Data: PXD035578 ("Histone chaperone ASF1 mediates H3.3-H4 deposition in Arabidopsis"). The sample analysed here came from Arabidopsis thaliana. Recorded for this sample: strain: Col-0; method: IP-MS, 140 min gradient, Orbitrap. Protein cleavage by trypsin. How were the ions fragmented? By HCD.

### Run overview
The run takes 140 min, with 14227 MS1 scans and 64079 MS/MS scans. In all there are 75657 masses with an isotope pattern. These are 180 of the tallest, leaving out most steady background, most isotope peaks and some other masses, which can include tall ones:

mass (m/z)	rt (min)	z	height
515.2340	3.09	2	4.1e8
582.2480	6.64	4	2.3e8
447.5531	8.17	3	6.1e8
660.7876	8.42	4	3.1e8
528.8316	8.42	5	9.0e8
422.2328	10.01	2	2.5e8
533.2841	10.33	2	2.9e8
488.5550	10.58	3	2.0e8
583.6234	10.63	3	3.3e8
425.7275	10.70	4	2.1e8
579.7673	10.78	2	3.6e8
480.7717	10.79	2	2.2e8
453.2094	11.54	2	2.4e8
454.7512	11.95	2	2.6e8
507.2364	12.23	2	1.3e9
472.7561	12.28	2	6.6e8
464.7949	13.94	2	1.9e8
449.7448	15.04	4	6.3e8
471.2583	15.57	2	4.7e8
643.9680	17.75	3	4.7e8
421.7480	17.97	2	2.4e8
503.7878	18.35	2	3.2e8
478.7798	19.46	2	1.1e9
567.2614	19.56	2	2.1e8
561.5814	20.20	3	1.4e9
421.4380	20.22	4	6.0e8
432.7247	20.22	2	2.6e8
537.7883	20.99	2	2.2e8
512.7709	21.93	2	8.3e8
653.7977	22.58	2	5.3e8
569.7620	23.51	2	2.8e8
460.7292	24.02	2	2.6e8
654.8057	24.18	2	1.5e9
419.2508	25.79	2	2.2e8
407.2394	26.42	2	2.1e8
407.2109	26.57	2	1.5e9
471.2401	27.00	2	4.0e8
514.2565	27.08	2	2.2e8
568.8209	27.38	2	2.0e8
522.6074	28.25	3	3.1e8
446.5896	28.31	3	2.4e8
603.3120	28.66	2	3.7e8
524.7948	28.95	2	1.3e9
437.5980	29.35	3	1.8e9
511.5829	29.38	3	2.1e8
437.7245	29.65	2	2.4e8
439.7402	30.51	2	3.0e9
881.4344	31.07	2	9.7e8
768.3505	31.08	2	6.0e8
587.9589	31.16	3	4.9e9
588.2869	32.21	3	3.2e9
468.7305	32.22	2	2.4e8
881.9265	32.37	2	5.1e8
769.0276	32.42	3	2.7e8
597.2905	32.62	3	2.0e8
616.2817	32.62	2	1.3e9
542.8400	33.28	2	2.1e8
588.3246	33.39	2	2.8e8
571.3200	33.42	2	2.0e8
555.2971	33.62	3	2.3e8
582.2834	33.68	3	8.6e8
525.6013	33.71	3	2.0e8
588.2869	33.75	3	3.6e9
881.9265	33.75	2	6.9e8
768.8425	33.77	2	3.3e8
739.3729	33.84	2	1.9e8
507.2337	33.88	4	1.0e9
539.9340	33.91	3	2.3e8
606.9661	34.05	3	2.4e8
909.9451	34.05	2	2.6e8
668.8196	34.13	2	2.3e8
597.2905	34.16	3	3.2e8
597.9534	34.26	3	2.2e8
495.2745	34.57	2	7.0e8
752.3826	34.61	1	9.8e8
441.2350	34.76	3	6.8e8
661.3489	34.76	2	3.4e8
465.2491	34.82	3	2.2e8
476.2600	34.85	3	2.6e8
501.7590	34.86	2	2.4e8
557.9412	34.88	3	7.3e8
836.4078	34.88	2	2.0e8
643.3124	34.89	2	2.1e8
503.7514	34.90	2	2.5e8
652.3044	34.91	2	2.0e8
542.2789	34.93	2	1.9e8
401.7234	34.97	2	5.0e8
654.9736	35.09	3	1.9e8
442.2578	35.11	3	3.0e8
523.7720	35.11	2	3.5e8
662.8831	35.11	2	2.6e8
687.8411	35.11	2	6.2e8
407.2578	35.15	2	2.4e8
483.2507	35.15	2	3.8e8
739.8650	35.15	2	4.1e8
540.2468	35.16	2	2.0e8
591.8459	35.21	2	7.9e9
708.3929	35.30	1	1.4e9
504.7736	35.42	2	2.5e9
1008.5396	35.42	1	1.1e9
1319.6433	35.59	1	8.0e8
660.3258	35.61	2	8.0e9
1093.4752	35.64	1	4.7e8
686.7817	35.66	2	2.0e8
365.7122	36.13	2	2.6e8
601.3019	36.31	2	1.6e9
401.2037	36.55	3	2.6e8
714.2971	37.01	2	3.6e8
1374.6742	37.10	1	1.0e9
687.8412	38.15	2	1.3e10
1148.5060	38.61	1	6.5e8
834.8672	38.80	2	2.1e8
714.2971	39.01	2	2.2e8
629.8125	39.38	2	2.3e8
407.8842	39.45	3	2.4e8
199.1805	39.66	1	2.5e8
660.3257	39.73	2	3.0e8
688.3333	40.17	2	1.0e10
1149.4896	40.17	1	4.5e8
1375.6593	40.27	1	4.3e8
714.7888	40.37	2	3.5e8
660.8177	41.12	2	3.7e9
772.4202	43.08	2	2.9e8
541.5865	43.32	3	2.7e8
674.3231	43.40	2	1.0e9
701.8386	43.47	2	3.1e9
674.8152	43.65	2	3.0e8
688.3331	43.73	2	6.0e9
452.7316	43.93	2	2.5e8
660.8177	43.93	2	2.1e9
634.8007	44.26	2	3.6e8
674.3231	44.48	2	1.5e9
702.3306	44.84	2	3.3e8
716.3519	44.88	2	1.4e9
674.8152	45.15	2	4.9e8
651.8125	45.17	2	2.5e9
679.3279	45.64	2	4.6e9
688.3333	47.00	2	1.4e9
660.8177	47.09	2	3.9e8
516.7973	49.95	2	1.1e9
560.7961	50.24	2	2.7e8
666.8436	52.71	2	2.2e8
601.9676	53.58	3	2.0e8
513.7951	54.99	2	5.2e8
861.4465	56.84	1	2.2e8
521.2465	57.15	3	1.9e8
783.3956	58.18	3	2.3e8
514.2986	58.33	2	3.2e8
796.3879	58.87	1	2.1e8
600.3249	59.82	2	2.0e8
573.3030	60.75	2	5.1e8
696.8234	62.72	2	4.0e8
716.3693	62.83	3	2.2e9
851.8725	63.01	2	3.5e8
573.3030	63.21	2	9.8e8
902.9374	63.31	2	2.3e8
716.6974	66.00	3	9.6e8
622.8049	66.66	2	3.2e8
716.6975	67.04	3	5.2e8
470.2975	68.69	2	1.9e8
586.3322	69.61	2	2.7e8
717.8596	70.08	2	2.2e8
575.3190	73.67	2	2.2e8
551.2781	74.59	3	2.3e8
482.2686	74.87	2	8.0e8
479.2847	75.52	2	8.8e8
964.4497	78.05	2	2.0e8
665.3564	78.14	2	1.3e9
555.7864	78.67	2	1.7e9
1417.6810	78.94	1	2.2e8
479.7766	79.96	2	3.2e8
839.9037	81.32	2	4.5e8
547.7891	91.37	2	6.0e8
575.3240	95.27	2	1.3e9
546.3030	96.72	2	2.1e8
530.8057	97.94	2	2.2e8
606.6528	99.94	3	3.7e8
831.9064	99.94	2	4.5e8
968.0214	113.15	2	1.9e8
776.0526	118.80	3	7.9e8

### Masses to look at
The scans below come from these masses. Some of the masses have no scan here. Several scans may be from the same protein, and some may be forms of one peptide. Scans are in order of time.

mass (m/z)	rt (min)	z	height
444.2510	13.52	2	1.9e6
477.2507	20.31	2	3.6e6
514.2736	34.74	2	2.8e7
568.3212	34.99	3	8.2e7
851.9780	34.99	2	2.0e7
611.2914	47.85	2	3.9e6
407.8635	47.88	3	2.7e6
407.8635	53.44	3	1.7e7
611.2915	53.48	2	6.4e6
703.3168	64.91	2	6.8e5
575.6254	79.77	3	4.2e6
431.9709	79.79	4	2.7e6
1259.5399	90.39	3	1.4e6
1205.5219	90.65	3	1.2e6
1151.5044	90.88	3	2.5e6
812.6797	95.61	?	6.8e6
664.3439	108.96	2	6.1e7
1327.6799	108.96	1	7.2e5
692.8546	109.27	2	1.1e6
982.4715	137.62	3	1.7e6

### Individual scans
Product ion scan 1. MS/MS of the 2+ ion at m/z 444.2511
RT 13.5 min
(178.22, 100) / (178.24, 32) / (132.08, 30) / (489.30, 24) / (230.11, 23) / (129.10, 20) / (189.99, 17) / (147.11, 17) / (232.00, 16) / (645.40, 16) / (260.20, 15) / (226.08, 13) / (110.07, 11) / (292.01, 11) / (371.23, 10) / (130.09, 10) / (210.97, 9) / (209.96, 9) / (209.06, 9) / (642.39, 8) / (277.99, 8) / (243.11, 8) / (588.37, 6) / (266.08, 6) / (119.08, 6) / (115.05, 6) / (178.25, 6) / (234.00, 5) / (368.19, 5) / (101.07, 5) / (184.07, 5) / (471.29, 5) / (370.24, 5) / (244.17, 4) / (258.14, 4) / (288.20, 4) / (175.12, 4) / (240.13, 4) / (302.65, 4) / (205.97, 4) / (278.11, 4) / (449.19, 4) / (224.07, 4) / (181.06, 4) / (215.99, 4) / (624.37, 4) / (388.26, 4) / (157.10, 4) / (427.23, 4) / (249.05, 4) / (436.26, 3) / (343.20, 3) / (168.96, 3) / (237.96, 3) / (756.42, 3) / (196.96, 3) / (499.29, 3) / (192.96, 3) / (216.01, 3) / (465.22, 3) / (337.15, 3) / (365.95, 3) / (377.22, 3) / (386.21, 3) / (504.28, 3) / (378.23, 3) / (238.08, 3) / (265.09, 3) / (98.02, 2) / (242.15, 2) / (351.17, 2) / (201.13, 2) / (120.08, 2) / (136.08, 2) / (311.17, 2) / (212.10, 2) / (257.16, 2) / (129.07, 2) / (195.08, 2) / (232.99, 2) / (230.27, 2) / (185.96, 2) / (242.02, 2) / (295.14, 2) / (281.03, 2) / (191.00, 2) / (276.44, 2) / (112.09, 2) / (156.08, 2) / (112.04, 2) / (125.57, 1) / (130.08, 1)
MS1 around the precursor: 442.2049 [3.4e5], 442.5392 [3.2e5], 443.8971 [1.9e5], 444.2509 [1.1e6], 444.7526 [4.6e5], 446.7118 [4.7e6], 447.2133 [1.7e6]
Proposed peptide: NQGVTQLK
Posterior probability: 0.99
Close rivals: none
Protein: Large ribosomal subunit protein eL15z (RPL15A, O23515) (or a close relative)
Peak annotations: immonium Q (101.07) | y1-18 (129.10) | y1-17 (130.09) | y1 (147.11) | b2-17 (226.08) | int GVT-18 (240.13) | b2 (243.11) | int GVT (258.14) | y2 (260.20) | int TQL (343.20) | y3-18 (370.24) | y3-17 (371.23) | y7-18^2+ (378.23) | int QGVT (386.21) | y3 (388.26) | y4-18 (471.29) | y4 (489.30) | y5 (588.37) | y6 (645.40) | y7-17 (756.42)

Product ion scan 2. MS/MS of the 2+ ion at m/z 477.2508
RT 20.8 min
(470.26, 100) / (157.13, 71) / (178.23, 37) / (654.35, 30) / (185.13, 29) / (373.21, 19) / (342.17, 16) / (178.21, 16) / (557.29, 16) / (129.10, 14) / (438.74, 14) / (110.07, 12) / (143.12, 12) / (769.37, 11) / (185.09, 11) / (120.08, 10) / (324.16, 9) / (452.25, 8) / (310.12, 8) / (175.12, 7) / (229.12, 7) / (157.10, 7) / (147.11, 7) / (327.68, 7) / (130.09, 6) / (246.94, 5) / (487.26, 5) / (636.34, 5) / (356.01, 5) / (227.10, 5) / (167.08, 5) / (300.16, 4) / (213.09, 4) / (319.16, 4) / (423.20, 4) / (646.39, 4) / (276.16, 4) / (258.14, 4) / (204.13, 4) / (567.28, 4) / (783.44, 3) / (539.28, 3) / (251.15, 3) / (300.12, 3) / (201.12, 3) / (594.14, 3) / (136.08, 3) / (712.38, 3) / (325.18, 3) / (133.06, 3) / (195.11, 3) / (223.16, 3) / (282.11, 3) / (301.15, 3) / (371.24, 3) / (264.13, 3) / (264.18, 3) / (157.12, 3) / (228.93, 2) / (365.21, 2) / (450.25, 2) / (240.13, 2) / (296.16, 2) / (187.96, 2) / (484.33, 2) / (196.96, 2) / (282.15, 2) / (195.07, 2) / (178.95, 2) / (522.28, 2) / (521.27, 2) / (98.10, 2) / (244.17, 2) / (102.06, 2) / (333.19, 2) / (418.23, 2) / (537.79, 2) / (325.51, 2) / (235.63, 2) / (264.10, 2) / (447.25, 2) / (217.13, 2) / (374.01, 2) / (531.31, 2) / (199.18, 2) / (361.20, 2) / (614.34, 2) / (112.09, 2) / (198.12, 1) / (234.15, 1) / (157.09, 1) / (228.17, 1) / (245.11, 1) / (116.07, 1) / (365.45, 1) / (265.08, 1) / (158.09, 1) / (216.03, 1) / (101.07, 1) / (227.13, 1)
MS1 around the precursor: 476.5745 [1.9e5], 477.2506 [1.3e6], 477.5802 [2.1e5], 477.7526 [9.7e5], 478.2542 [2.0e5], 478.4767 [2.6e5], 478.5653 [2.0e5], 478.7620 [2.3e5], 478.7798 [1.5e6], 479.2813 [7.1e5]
Proposed peptide: ALDPSPPEK
Posterior probability: 0.99
Close rivals: none
Protein: Myrosinase 2 (TGG2, Q9C5C2)
Peak annotations: immonium E (102.06) | y1-18 (129.10) | y1-17 (130.09) | y1 (147.11) | int PS-28 (157.10) | a2 (157.13) | int PS-18 (167.08) | int PS (185.09) | b2 (185.13) | int PP (195.11) | int LD-28 (201.12) | int DP (213.09) | int PE (227.10) | int LD (229.12) | y4^2+ (235.63) | y2-18 (258.14) | y2 (276.16) | b3-18 (282.15) | int DPS (300.12) | b3 (300.16) | y6-17^2+ (319.16) | int PPE (324.16) | y6^2+ (327.68) | y3 (373.21) | y4-18 (452.25) | y4 (470.26) | y5-18 (539.28) | y5 (557.29) | y6-18 (636.34) | y6 (654.35) | y7 (769.37)

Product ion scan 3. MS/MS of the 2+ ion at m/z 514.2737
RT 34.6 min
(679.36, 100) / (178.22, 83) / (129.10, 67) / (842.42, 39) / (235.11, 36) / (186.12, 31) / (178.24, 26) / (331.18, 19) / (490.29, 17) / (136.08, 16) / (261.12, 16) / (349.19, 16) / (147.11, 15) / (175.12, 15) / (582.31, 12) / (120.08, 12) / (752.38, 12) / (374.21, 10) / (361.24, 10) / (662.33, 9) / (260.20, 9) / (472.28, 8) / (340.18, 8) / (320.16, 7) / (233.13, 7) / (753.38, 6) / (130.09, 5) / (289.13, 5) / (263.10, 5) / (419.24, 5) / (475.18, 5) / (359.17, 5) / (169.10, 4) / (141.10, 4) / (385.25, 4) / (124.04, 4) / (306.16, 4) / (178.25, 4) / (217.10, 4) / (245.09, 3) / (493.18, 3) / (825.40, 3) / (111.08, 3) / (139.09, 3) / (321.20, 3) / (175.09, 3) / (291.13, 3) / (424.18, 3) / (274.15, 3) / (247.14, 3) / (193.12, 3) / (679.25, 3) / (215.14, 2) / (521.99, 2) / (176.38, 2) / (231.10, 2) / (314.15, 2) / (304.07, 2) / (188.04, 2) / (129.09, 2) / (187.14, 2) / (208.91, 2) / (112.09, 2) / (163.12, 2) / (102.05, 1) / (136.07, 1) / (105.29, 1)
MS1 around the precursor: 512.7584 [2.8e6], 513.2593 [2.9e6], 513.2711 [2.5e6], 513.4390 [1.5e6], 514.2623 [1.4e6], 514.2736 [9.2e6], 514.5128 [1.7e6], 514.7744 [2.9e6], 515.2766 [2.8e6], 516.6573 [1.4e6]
Proposed peptide: GKYPYIMR
Posterior probability: 0.99
Close rivals: none
Protein: Myrosinase 2 (TGG2, Q9C5C2)
Peak annotations: immonium R-17 (112.09) | immonium Y (136.08) | b2-17 (169.10) | y1 (175.12) | b2 (186.12) | y2-17 (289.13) | y2 (306.16) | b3-18 (331.18) | y5^2+ (340.18) | b3 (349.19) | int PYI (374.21) | y3 (419.24) | int YPY (424.18) | y4 (582.31) | y5-17 (662.33) | y5 (679.36) | y6-17 (825.40) | y6 (842.42)

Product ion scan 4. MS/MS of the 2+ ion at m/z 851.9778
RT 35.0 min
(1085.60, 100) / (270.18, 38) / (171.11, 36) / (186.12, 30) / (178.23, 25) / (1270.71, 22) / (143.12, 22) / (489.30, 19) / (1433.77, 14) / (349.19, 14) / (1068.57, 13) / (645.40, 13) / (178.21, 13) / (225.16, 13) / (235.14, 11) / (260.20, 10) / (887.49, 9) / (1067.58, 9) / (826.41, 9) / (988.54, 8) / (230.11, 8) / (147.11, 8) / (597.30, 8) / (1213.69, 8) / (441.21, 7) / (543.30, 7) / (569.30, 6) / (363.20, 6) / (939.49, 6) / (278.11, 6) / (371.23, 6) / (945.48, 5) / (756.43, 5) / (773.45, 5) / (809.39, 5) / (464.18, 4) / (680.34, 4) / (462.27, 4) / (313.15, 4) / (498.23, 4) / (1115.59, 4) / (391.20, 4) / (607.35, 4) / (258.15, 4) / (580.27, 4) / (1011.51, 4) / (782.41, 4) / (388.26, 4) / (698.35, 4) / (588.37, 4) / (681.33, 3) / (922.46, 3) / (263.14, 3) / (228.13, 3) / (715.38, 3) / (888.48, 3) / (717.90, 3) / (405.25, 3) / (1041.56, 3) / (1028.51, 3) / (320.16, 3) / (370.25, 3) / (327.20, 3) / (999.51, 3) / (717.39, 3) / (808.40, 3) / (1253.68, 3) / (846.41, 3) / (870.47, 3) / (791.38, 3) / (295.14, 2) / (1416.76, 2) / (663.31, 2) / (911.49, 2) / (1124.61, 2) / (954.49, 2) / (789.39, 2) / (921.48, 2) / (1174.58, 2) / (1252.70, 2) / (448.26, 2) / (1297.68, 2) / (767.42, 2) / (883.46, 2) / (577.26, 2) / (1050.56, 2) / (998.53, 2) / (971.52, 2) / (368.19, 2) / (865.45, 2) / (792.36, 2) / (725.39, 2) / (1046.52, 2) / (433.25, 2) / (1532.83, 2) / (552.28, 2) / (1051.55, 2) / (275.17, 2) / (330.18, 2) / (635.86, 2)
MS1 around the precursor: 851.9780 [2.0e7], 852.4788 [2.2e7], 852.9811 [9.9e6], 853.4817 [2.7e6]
Relative to scan 1, this peptide measures about 815.45 Da heavier. Shared peaks include scan 1's y1, y2, y3, y4, y5 and y6.
Proposed peptide: GIVYGKPTNQGVTQLK
Posterior probability: 0.99
Close rivals: none
Protein: Large ribosomal subunit protein eL15z (RPL15A, O23515) (or a close relative)
Peak annotations: a2 (143.12) | y1 (147.11) | b2 (171.11) | int GK (186.12) | int TQ (230.11) | int VY-28 (235.14) | int GVT (258.15) | y2 (260.20) | int VY (263.14) | b3 (270.18) | int PTN-18 (295.14) | int PTN (313.15) | int VYG (320.16) | int KPT (327.20) | int YGK (349.19) | y3-18 (370.25) | y3-17 (371.23) | y3 (388.26) | a4 (405.25) | b4 (433.25) | int PTNQ (441.21) | int VYGK (448.26) | y4 (489.30) | int PTNQG (498.23) | y10^2+ (543.30) | y5 (588.37) | int PTNQGV (597.30) | y11^2+ (607.35) | y12^2+ (635.86) | y6 (645.40) | y13^2+ (717.39) | y13^2+ M+1 (717.90) | y7-17 (756.43) | y7 (773.45) | y8-17 (870.47) | y8 (887.49) | y9-17 (971.52) | y9 (988.54) | y10-18 (1067.58) | y10-17 (1068.57) | y10 (1085.60) | b11 (1115.59) | y11 (1213.69) | y12-18 (1252.70) | y12-17 (1253.68) | y12 (1270.71) | b13-18 (1297.68) | y13-17 (1416.76) | y13 (1433.77) | y14 (1532.83)

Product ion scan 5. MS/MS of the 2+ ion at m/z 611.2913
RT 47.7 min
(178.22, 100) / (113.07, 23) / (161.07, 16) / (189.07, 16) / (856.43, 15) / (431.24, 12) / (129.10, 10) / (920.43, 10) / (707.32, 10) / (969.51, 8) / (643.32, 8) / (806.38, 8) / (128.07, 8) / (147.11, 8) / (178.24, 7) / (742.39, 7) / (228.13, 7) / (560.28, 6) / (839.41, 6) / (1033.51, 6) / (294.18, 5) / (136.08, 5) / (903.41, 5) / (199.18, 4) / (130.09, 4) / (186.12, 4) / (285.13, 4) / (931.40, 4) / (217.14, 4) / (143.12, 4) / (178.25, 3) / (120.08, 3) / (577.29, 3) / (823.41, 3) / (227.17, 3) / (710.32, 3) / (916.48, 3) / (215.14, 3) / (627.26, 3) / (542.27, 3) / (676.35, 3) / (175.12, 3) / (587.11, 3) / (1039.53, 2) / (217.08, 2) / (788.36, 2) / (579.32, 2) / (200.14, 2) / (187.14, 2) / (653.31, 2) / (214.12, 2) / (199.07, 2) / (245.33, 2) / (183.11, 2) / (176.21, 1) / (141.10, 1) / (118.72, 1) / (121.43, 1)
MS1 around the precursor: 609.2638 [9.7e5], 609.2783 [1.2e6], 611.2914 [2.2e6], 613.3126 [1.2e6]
Proposed peptide: GMLNVM(+15.99)EHFK
Posterior probability: 0.99
Close rivals: none
Protein: Myrosinase 2 (TGG2, Q9C5C2)
Peak annotations: immonium F (120.08) | y1-18 (129.10) | y1-17 (130.09) | y1 (147.11) | a2 (161.07) | b2 (189.07) | y2 (294.18) | y3 (431.24) | y4-18 (542.27) | y4 (560.28) | y5-64 (643.32) | y5 (707.32) | y6-64 (742.39) | y6 (806.38) | y7-64 (856.43) | y7-17 (903.41) | y7 (920.43) | y8-64 (969.51) | y8 (1033.51)

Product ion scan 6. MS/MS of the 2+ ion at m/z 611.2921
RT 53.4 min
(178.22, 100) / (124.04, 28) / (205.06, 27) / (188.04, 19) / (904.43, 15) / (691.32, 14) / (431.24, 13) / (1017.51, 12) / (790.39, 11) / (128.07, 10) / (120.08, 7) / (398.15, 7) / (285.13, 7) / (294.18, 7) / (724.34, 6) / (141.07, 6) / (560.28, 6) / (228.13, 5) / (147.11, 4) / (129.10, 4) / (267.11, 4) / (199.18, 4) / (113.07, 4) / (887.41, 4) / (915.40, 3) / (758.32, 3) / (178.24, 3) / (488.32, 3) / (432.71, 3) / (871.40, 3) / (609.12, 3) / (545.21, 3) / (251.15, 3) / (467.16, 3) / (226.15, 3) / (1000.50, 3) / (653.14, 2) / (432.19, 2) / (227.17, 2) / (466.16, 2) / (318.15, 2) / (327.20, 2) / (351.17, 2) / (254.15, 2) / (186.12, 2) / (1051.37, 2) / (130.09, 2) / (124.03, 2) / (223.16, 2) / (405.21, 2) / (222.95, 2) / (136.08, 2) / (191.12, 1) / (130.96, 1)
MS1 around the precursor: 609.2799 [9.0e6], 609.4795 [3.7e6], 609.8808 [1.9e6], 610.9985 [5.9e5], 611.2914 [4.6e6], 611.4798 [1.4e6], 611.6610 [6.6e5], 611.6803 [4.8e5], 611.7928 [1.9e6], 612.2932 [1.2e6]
The same precursor as scan 5, but 6 min later. A modification may sit on another residue here, which would move the fragments between the two sites. The peaks in common include scan 5's y1, y2, y3 and y4.
Proposed peptide: GM(+15.99)LNVMEHFK
Posterior probability: 0.99
Close rivals: none
Protein: Myrosinase 2 (TGG2, Q9C5C2)
Peak annotations: immonium F (120.08) | y1-18 (129.10) | y1-17 (130.09) | b2-64 (141.07) | y1 (147.11) | b2 (205.06) | b3-64 (254.15) | y2 (294.18) | b3 (318.15) | int LNV (327.20) | int MEH (398.15) | y3 (431.24) | b4 (432.19) | int MEHF (545.21) | y4 (560.28) | y5 (691.32) | y6 (790.39) | y7-17 (887.41) | y7 (904.43) | y8-17 (1000.50) | y8 (1017.51)

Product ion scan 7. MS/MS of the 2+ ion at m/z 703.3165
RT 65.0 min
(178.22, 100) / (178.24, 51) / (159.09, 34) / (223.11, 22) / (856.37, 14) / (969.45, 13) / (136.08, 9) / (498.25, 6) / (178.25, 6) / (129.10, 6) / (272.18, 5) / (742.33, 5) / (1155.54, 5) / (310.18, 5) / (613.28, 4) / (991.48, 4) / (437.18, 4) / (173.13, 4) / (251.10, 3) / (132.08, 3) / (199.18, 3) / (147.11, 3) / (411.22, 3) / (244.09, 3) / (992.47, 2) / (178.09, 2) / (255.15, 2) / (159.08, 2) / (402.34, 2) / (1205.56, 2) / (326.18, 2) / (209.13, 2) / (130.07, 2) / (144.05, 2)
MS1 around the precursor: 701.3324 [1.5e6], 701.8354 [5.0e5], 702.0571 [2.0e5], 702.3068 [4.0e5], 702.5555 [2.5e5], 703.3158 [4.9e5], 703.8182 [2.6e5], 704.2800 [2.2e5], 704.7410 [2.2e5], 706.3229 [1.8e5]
Proposed peptide: SYWLNEDSTYK
Posterior probability: 0.99
Close rivals: none
Protein: Large ribosomal subunit protein eL15z (RPL15A, O23515) (or a close relative)
Peak annotations: y1-18 (129.10) | immonium Y (136.08) | y1 (147.11) | immonium W (159.09) | a2 (223.11) | b2 (251.10) | y2 (310.18) | y3 (411.22) | b3 (437.18) | y4 (498.25) | y5 (613.28) | y6 (742.33) | y7 (856.37) | y8 (969.45) | y9 (1155.54)

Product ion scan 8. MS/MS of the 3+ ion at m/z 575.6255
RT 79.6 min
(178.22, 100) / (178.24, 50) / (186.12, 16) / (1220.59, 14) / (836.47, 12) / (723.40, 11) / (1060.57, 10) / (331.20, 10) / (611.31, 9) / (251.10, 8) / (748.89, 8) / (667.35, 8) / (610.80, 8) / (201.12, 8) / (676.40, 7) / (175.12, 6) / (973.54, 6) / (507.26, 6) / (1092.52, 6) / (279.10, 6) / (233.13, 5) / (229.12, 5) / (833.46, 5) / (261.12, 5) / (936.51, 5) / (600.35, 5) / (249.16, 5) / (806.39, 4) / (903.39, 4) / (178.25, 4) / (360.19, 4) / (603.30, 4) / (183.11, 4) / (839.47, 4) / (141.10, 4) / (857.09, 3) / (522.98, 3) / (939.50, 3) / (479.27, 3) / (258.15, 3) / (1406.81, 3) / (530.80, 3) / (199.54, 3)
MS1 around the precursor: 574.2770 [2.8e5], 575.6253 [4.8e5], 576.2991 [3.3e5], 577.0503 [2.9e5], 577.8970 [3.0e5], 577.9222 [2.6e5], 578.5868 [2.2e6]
Proposed peptide: IDYLC(+57.02)SHLC(+57.02)FLRK
Posterior probability: 0.99
Close rivals: none
Protein: Myrosinase 2 (TGG2, Q9C5C2)
Peak annotations: a2 (201.12) | b2 (229.12) | y8^2+ (530.80) | y9^2+ (610.80) | y9^2+ M+1 (611.31) | y10^2+ (667.35) | y5 (723.40) | y11^2+ (748.89) | y12^2+ (806.39) | y6 (836.47) | y7 (973.54) | y8 (1060.57) | y9 (1220.59)

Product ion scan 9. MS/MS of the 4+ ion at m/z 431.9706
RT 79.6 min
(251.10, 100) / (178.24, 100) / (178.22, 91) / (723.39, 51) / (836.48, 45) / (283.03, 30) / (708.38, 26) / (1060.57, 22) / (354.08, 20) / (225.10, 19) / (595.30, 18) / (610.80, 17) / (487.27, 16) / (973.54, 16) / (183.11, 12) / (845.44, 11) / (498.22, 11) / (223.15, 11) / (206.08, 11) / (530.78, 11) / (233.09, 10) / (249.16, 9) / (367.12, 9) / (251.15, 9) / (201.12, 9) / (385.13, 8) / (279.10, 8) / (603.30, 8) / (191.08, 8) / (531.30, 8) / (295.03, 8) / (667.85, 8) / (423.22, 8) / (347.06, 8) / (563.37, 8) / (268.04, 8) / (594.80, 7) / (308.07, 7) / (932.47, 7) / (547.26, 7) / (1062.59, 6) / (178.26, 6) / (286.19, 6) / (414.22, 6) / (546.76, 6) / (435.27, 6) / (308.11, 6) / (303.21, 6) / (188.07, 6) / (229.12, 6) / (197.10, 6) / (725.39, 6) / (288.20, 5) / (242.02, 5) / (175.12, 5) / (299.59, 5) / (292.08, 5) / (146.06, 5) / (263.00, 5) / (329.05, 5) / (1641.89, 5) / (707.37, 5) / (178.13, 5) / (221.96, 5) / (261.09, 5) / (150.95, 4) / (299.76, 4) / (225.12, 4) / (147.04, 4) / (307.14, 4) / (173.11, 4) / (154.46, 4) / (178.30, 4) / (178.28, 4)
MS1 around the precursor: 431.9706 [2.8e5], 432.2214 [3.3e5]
The same neutral mass as scan 8, in a different charge state and at about the same time. The peaks in common include scan 8's b2, y5, y6, y7, y8, y8^2+ and y9^2+.
Proposed peptide: IDYLC(+57.02)SHLC(+57.02)FLRK
Posterior probability: 0.99
Close rivals: none
Protein: Myrosinase 2 (TGG2, Q9C5C2)
Peak annotations: a2 (201.12) | b2 (229.12) | y2-17 (286.19) | y2 (303.21) | int C(+57.02)SH-18 (367.12) | int C(+57.02)SH (385.13) | y7^2+ (487.27) | int LC(+57.02)SH (498.22) | y8^2+ (530.78) | y4 (563.37) | y9^2+ (610.80) | y5 (723.39) | y6 (836.48) | y7 (973.54) | y8 (1060.57)

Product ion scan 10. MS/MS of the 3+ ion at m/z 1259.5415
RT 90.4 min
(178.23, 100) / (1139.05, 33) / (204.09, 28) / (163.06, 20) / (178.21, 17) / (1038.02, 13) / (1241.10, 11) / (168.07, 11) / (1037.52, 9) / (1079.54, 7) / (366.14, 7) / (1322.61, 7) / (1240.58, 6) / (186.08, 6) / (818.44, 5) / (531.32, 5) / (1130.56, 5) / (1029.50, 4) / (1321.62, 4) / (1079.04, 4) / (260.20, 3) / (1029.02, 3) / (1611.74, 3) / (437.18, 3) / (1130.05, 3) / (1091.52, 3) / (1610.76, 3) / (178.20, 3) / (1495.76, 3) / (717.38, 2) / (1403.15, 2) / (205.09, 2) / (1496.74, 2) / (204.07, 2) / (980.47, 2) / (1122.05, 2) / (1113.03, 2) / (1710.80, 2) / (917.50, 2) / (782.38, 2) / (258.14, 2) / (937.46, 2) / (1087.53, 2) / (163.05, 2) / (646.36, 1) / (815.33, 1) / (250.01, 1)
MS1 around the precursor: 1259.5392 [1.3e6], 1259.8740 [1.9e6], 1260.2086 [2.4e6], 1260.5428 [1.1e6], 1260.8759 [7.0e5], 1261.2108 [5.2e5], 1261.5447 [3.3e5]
Proposed peptide: FGLSYVDFNN(+1702.58)VTADRDLK
Posterior probability: 0.90
Close rivals: none
Protein: Myrosinase 2 (TGG2, Q9C5C2)
Peak annotations: ox HexNAc-2H2O (168.07) | ox HexNAc-H2O (186.08) | ox HexNAc (204.09) | int GLS (258.14) | y2 (260.20) | ox HexHexNAc (366.14) | y4 (531.32) | y5 (646.36) | y6 (717.38) | b7 (782.38) | y7 (818.44) | y8 (917.50) | Y0^2+ (1037.52) | Y0^2+ M+1 (1038.02) | Y1^2+ (1139.05) | Y2^2+ (1240.58) | Y3^2+ (1321.62)

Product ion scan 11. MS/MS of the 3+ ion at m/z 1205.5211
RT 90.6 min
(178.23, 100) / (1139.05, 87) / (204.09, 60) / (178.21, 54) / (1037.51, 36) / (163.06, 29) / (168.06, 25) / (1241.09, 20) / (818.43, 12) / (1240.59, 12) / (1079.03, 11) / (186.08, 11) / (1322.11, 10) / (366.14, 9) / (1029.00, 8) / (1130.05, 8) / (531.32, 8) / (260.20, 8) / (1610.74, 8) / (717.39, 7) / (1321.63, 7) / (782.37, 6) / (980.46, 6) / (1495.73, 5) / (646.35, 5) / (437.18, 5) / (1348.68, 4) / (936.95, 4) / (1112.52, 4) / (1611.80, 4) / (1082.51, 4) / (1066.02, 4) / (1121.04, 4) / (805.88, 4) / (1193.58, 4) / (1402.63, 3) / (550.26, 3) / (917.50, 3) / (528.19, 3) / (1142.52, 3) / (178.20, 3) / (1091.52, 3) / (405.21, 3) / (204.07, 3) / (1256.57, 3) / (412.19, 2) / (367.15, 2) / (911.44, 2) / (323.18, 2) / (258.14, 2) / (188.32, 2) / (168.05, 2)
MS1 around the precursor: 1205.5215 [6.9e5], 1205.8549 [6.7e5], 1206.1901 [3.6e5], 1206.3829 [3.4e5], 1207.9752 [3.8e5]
Proposed peptide: FGLSYVDFNN(+1540.53)VTADRDLK
Posterior probability: 0.90
Close rivals: none
Protein: Myrosinase 2 (TGG2, Q9C5C2)
Peak annotations: ox HexNAc-2H2O (168.06) | ox HexNAc-H2O (186.08) | ox HexNAc (204.09) | int GLS (258.14) | y2 (260.20) | ox HexHexNAc (366.14) | b4 (405.21) | ox Hex2HexNAc (528.19) | y4 (531.32) | b5-18 (550.26) | y5 (646.35) | y6 (717.39) | b7 (782.37) | y7 (818.43) | y8 (917.50) | Y0^2+ (1037.51) | Y1^2+ (1139.05) | Y2^2+ (1240.59) | Y2^2+ M+1 (1241.09) | Y3^2+ (1321.63)

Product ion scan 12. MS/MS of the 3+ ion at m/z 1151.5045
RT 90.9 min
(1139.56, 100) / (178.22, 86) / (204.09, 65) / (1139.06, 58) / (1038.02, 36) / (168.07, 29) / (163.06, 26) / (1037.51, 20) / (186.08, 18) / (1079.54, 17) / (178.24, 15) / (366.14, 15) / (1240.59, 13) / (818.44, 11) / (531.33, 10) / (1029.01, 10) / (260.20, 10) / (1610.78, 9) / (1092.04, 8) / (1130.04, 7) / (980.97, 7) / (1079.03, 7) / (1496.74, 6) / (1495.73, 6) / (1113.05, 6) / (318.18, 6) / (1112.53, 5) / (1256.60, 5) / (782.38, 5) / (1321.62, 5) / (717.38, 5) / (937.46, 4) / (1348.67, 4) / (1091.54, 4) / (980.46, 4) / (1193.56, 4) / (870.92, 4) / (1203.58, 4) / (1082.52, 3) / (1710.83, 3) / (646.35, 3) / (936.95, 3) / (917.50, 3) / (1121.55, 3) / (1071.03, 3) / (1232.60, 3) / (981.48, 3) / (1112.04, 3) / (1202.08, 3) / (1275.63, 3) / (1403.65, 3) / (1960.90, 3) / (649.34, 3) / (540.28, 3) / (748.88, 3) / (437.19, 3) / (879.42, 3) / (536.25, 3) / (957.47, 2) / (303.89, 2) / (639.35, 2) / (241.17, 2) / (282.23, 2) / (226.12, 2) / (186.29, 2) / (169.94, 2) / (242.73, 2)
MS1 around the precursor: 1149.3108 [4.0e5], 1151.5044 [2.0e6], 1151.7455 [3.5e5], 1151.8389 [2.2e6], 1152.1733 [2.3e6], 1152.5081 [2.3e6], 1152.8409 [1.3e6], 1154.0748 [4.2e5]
Proposed peptide: FGLSYVDFNN(+1378.48)VTADRDLK
Posterior probability: 0.90
Close rivals: none
Protein: Myrosinase 2 (TGG2, Q9C5C2)
Peak annotations: ox HexNAc-2H2O (168.07) | ox HexNAc-H2O (186.08) | ox HexNAc (204.09) | y2 (260.20) | b3 (318.18) | ox HexHexNAc (366.14) | y4 (531.33) | y5 (646.35) | b6-18 (649.34) | y6 (717.38) | b7 (782.38) | y7 (818.44) | y8 (917.50) | Y0^2+ (1037.51) | Y0^2+ M+1 (1038.02) | Y1^2+ (1139.06) | Y1^2+ M+1 (1139.56) | Y2^2+ (1240.59) | b11 (1256.60) | y11-17 (1275.63) | Y3^2+ (1321.62)

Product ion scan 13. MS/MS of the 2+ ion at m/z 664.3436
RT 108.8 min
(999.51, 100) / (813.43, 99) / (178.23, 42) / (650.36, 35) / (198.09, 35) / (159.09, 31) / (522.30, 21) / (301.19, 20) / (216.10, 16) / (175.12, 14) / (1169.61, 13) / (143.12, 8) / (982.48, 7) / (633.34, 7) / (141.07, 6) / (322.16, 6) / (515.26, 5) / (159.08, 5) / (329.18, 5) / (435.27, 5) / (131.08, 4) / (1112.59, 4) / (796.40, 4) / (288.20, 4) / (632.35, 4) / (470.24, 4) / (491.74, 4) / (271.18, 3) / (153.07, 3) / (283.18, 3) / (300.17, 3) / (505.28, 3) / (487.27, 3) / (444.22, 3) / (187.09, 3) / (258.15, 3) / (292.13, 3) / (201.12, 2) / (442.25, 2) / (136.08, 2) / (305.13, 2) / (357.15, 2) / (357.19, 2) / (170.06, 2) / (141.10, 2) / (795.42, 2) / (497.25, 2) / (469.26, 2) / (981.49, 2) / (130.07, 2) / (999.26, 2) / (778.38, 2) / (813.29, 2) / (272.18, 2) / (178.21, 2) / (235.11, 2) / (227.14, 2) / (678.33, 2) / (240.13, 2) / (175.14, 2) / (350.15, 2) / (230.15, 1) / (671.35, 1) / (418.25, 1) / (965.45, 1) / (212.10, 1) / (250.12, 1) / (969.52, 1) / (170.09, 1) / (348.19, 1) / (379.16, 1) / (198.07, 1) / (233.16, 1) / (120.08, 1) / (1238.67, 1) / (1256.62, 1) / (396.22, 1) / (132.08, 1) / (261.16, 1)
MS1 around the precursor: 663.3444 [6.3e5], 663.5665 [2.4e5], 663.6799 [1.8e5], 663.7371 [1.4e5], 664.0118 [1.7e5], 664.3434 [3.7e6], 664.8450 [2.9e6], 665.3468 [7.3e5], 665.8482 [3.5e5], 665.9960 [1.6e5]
Proposed peptide: ASGLWYQSFLR
Posterior probability: 0.99
Close rivals: none
Protein: Myrosinase 2 (TGG2, Q9C5C2)
Peak annotations: immonium F (120.08) | a2 (131.08) | immonium Y (136.08) | b2-18 (141.07) | b2 (159.08) | immonium W (159.09) | y1 (175.12) | b3-18 (198.09) | b3 (216.10) | int FL-28 (233.16) | int SF (235.11) | int SGL-18 (240.13) | int SGL (258.15) | int FL (261.16) | y2-17 (271.18) | int LW-28 (272.18) | y2 (288.20) | int YQ (292.13) | int LW (300.17) | a4 (301.19) | int WY-28 (322.16) | b4 (329.18) | int SFL (348.19) | int WY (350.15) | int GLW (357.19) | int YQS (379.16) | y3-17 (418.25) | y3 (435.27) | int SGLW (444.22) | a5 (487.27) | y7-17^2+ (491.74) | b5-18 (497.25) | y4-17 (505.28) | b5 (515.26) | y4 (522.30) | y5-18 (632.35) | y5-17 (633.34) | y5 (650.36) | b6 (678.33) | y6-18 (795.42) | y6-17 (796.40) | y6 (813.43) | y7-18 (981.49) | y7-17 (982.48) | y7 (999.51) | y8 (1112.59) | y9 (1169.61)

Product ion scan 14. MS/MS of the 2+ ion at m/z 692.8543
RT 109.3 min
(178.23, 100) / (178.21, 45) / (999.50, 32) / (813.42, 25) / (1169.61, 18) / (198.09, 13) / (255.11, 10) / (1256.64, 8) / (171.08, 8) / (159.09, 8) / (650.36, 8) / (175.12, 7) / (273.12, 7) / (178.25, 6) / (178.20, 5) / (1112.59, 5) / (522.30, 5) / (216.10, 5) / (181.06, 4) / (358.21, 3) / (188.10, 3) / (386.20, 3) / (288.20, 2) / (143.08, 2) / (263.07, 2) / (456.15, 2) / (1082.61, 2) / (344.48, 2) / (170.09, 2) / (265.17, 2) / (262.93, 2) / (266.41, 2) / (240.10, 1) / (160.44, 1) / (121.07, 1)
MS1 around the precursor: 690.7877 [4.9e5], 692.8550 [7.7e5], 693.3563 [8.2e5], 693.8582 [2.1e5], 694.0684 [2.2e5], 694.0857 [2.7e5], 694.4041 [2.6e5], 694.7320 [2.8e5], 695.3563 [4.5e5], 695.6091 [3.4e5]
Against scan 13, the neutral mass is about 57.02 Da heavier. Shared peaks include scan 13's y1, y2, y4, y5, y6, y7, y8 and y9. Shifted by that mass: scan 13's b2 to 216.10, b3 to 273.12, b4 to 386.20.
Proposed peptide: (+57.02)-ASGLWYQSFLR
Posterior probability: 0.85
Close rivals: none
Protein: Myrosinase 2 (TGG2, Q9C5C2)
Peak annotations: immonium W (159.09) | y1 (175.12) | a2 (188.10) | b2-18 (198.09) | b2 (216.10) | b3-18 (255.11) | b3 (273.12) | y2 (288.20) | a4 (358.21) | b4 (386.20) | y4 (522.30) | y5 (650.36) | y6 (813.42) | y7 (999.50) | y8 (1112.59) | y9 (1169.61) | y10 (1256.64)

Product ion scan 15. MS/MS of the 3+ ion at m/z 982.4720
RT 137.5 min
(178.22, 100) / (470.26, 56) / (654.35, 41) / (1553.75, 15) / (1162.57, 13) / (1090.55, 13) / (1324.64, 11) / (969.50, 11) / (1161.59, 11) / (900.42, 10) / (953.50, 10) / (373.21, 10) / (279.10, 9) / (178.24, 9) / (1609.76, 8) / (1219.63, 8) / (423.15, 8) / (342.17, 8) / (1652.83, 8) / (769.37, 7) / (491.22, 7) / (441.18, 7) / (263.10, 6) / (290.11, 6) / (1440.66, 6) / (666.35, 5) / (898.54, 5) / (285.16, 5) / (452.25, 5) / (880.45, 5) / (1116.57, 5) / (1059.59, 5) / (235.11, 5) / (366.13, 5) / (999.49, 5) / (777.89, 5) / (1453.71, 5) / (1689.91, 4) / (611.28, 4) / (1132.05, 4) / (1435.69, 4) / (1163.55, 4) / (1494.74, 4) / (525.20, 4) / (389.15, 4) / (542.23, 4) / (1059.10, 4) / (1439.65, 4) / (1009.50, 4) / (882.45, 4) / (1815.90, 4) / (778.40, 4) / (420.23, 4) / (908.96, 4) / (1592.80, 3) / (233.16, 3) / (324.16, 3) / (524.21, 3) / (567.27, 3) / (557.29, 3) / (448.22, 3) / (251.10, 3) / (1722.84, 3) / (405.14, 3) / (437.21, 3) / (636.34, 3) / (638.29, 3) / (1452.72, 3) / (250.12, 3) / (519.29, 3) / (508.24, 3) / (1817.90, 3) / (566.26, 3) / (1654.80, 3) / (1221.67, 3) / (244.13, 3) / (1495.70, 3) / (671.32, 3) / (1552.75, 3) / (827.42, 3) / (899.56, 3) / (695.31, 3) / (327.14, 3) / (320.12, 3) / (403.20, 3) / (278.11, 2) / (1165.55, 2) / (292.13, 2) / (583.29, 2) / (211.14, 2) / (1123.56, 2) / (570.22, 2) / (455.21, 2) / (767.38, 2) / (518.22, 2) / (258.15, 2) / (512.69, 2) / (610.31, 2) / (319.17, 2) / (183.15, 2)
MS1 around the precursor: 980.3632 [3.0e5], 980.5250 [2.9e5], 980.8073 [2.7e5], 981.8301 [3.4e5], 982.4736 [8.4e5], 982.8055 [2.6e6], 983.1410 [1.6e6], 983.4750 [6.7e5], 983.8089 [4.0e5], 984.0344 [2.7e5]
Against scan 2, this peptide measures about 1991.91 Da heavier. The peaks in common include that scan's y3, y4, y5, y6 and y7.
Proposed peptide: GSYDFLGLNYYVTQYAHALDPSPPEK
Posterior probability: 0.99
Close rivals: none
Protein: Myrosinase 2 (TGG2, Q9C5C2)
Peak annotations: y2-18 (258.15) | int GLN (285.16) | b3-18 (290.11) | int PPE (324.16) | int SYD (366.13) | y3 (373.21) | b4-18 (405.14) | b4 (423.15) | int HALD (437.21) | int NYY (441.18) | int GLNY (448.22) | y4-18 (452.25) | y4 (470.26) | a5 (542.23) | y5 (557.29) | b5 (570.22) | y6-18 (636.34) | y6 (654.35) | y7 (769.37) | y8 (882.45) | y9 (953.50) | y10 (1090.55) | y20-17^2+ (1123.56) | y20^2+ (1132.05) | y11 (1161.59) | y12 (1324.64) | y13-17 (1435.69) | y13 (1452.72) | y14 (1553.75) | y15 (1652.83) | y16 (1815.90)

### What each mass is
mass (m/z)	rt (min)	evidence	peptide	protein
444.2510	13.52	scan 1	NQGVTQLK	RPL15A (or a close relative)
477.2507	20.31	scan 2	ALDPSPPEK	TGG2
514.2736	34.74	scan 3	GKYPYIMR	TGG2
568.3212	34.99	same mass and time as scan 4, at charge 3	GIVYGKPTNQGVTQLK	RPL15A (or a close relative)
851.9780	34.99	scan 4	GIVYGKPTNQGVTQLK	RPL15A (or a close relative)
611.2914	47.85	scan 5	GMLNVM(+15.99)EHFK	TGG2
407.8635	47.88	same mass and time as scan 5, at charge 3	GMLNVM(+15.99)EHFK	TGG2
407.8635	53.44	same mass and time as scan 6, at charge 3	GM(+15.99)LNVMEHFK	TGG2
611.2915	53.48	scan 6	GM(+15.99)LNVMEHFK	TGG2
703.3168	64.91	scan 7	SYWLNEDSTYK	RPL15A (or a close relative)
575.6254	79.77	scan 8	IDYLC(+57.02)SHLC(+57.02)FLRK	TGG2
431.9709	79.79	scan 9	IDYLC(+57.02)SHLC(+57.02)FLRK	TGG2
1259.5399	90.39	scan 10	FGLSYVDFNN(+1702.58)VTADRDLK	TGG2
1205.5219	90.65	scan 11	FGLSYVDFNN(+1540.53)VTADRDLK	TGG2
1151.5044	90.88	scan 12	FGLSYVDFNN(+1378.48)VTADRDLK	TGG2
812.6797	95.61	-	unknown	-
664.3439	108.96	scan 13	ASGLWYQSFLR	TGG2
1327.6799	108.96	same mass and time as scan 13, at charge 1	ASGLWYQSFLR	TGG2
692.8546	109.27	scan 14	(+57.02)-ASGLWYQSFLR	TGG2
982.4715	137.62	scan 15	GSYDFLGLNYYVTQYAHALDPSPPEK	TGG2

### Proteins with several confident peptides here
- Scans 1, 4 and 7: 3 peptides of Large ribosomal subunit protein eL15z (RPL15A, O23515). These scans cover residues 78-93 and 118-128 of its 204 residues. Each could also come from a close relative.
- Scans 2, 3, 5, 6, 8, 9, 10, 11, 12, 13, 14 and 15: 7 peptides of Myrosinase 2 (TGG2, Q9C5C2). These scans cover residues 322-329, 349-374, 409-418, 452-464 and 495-523 of its 547 residues.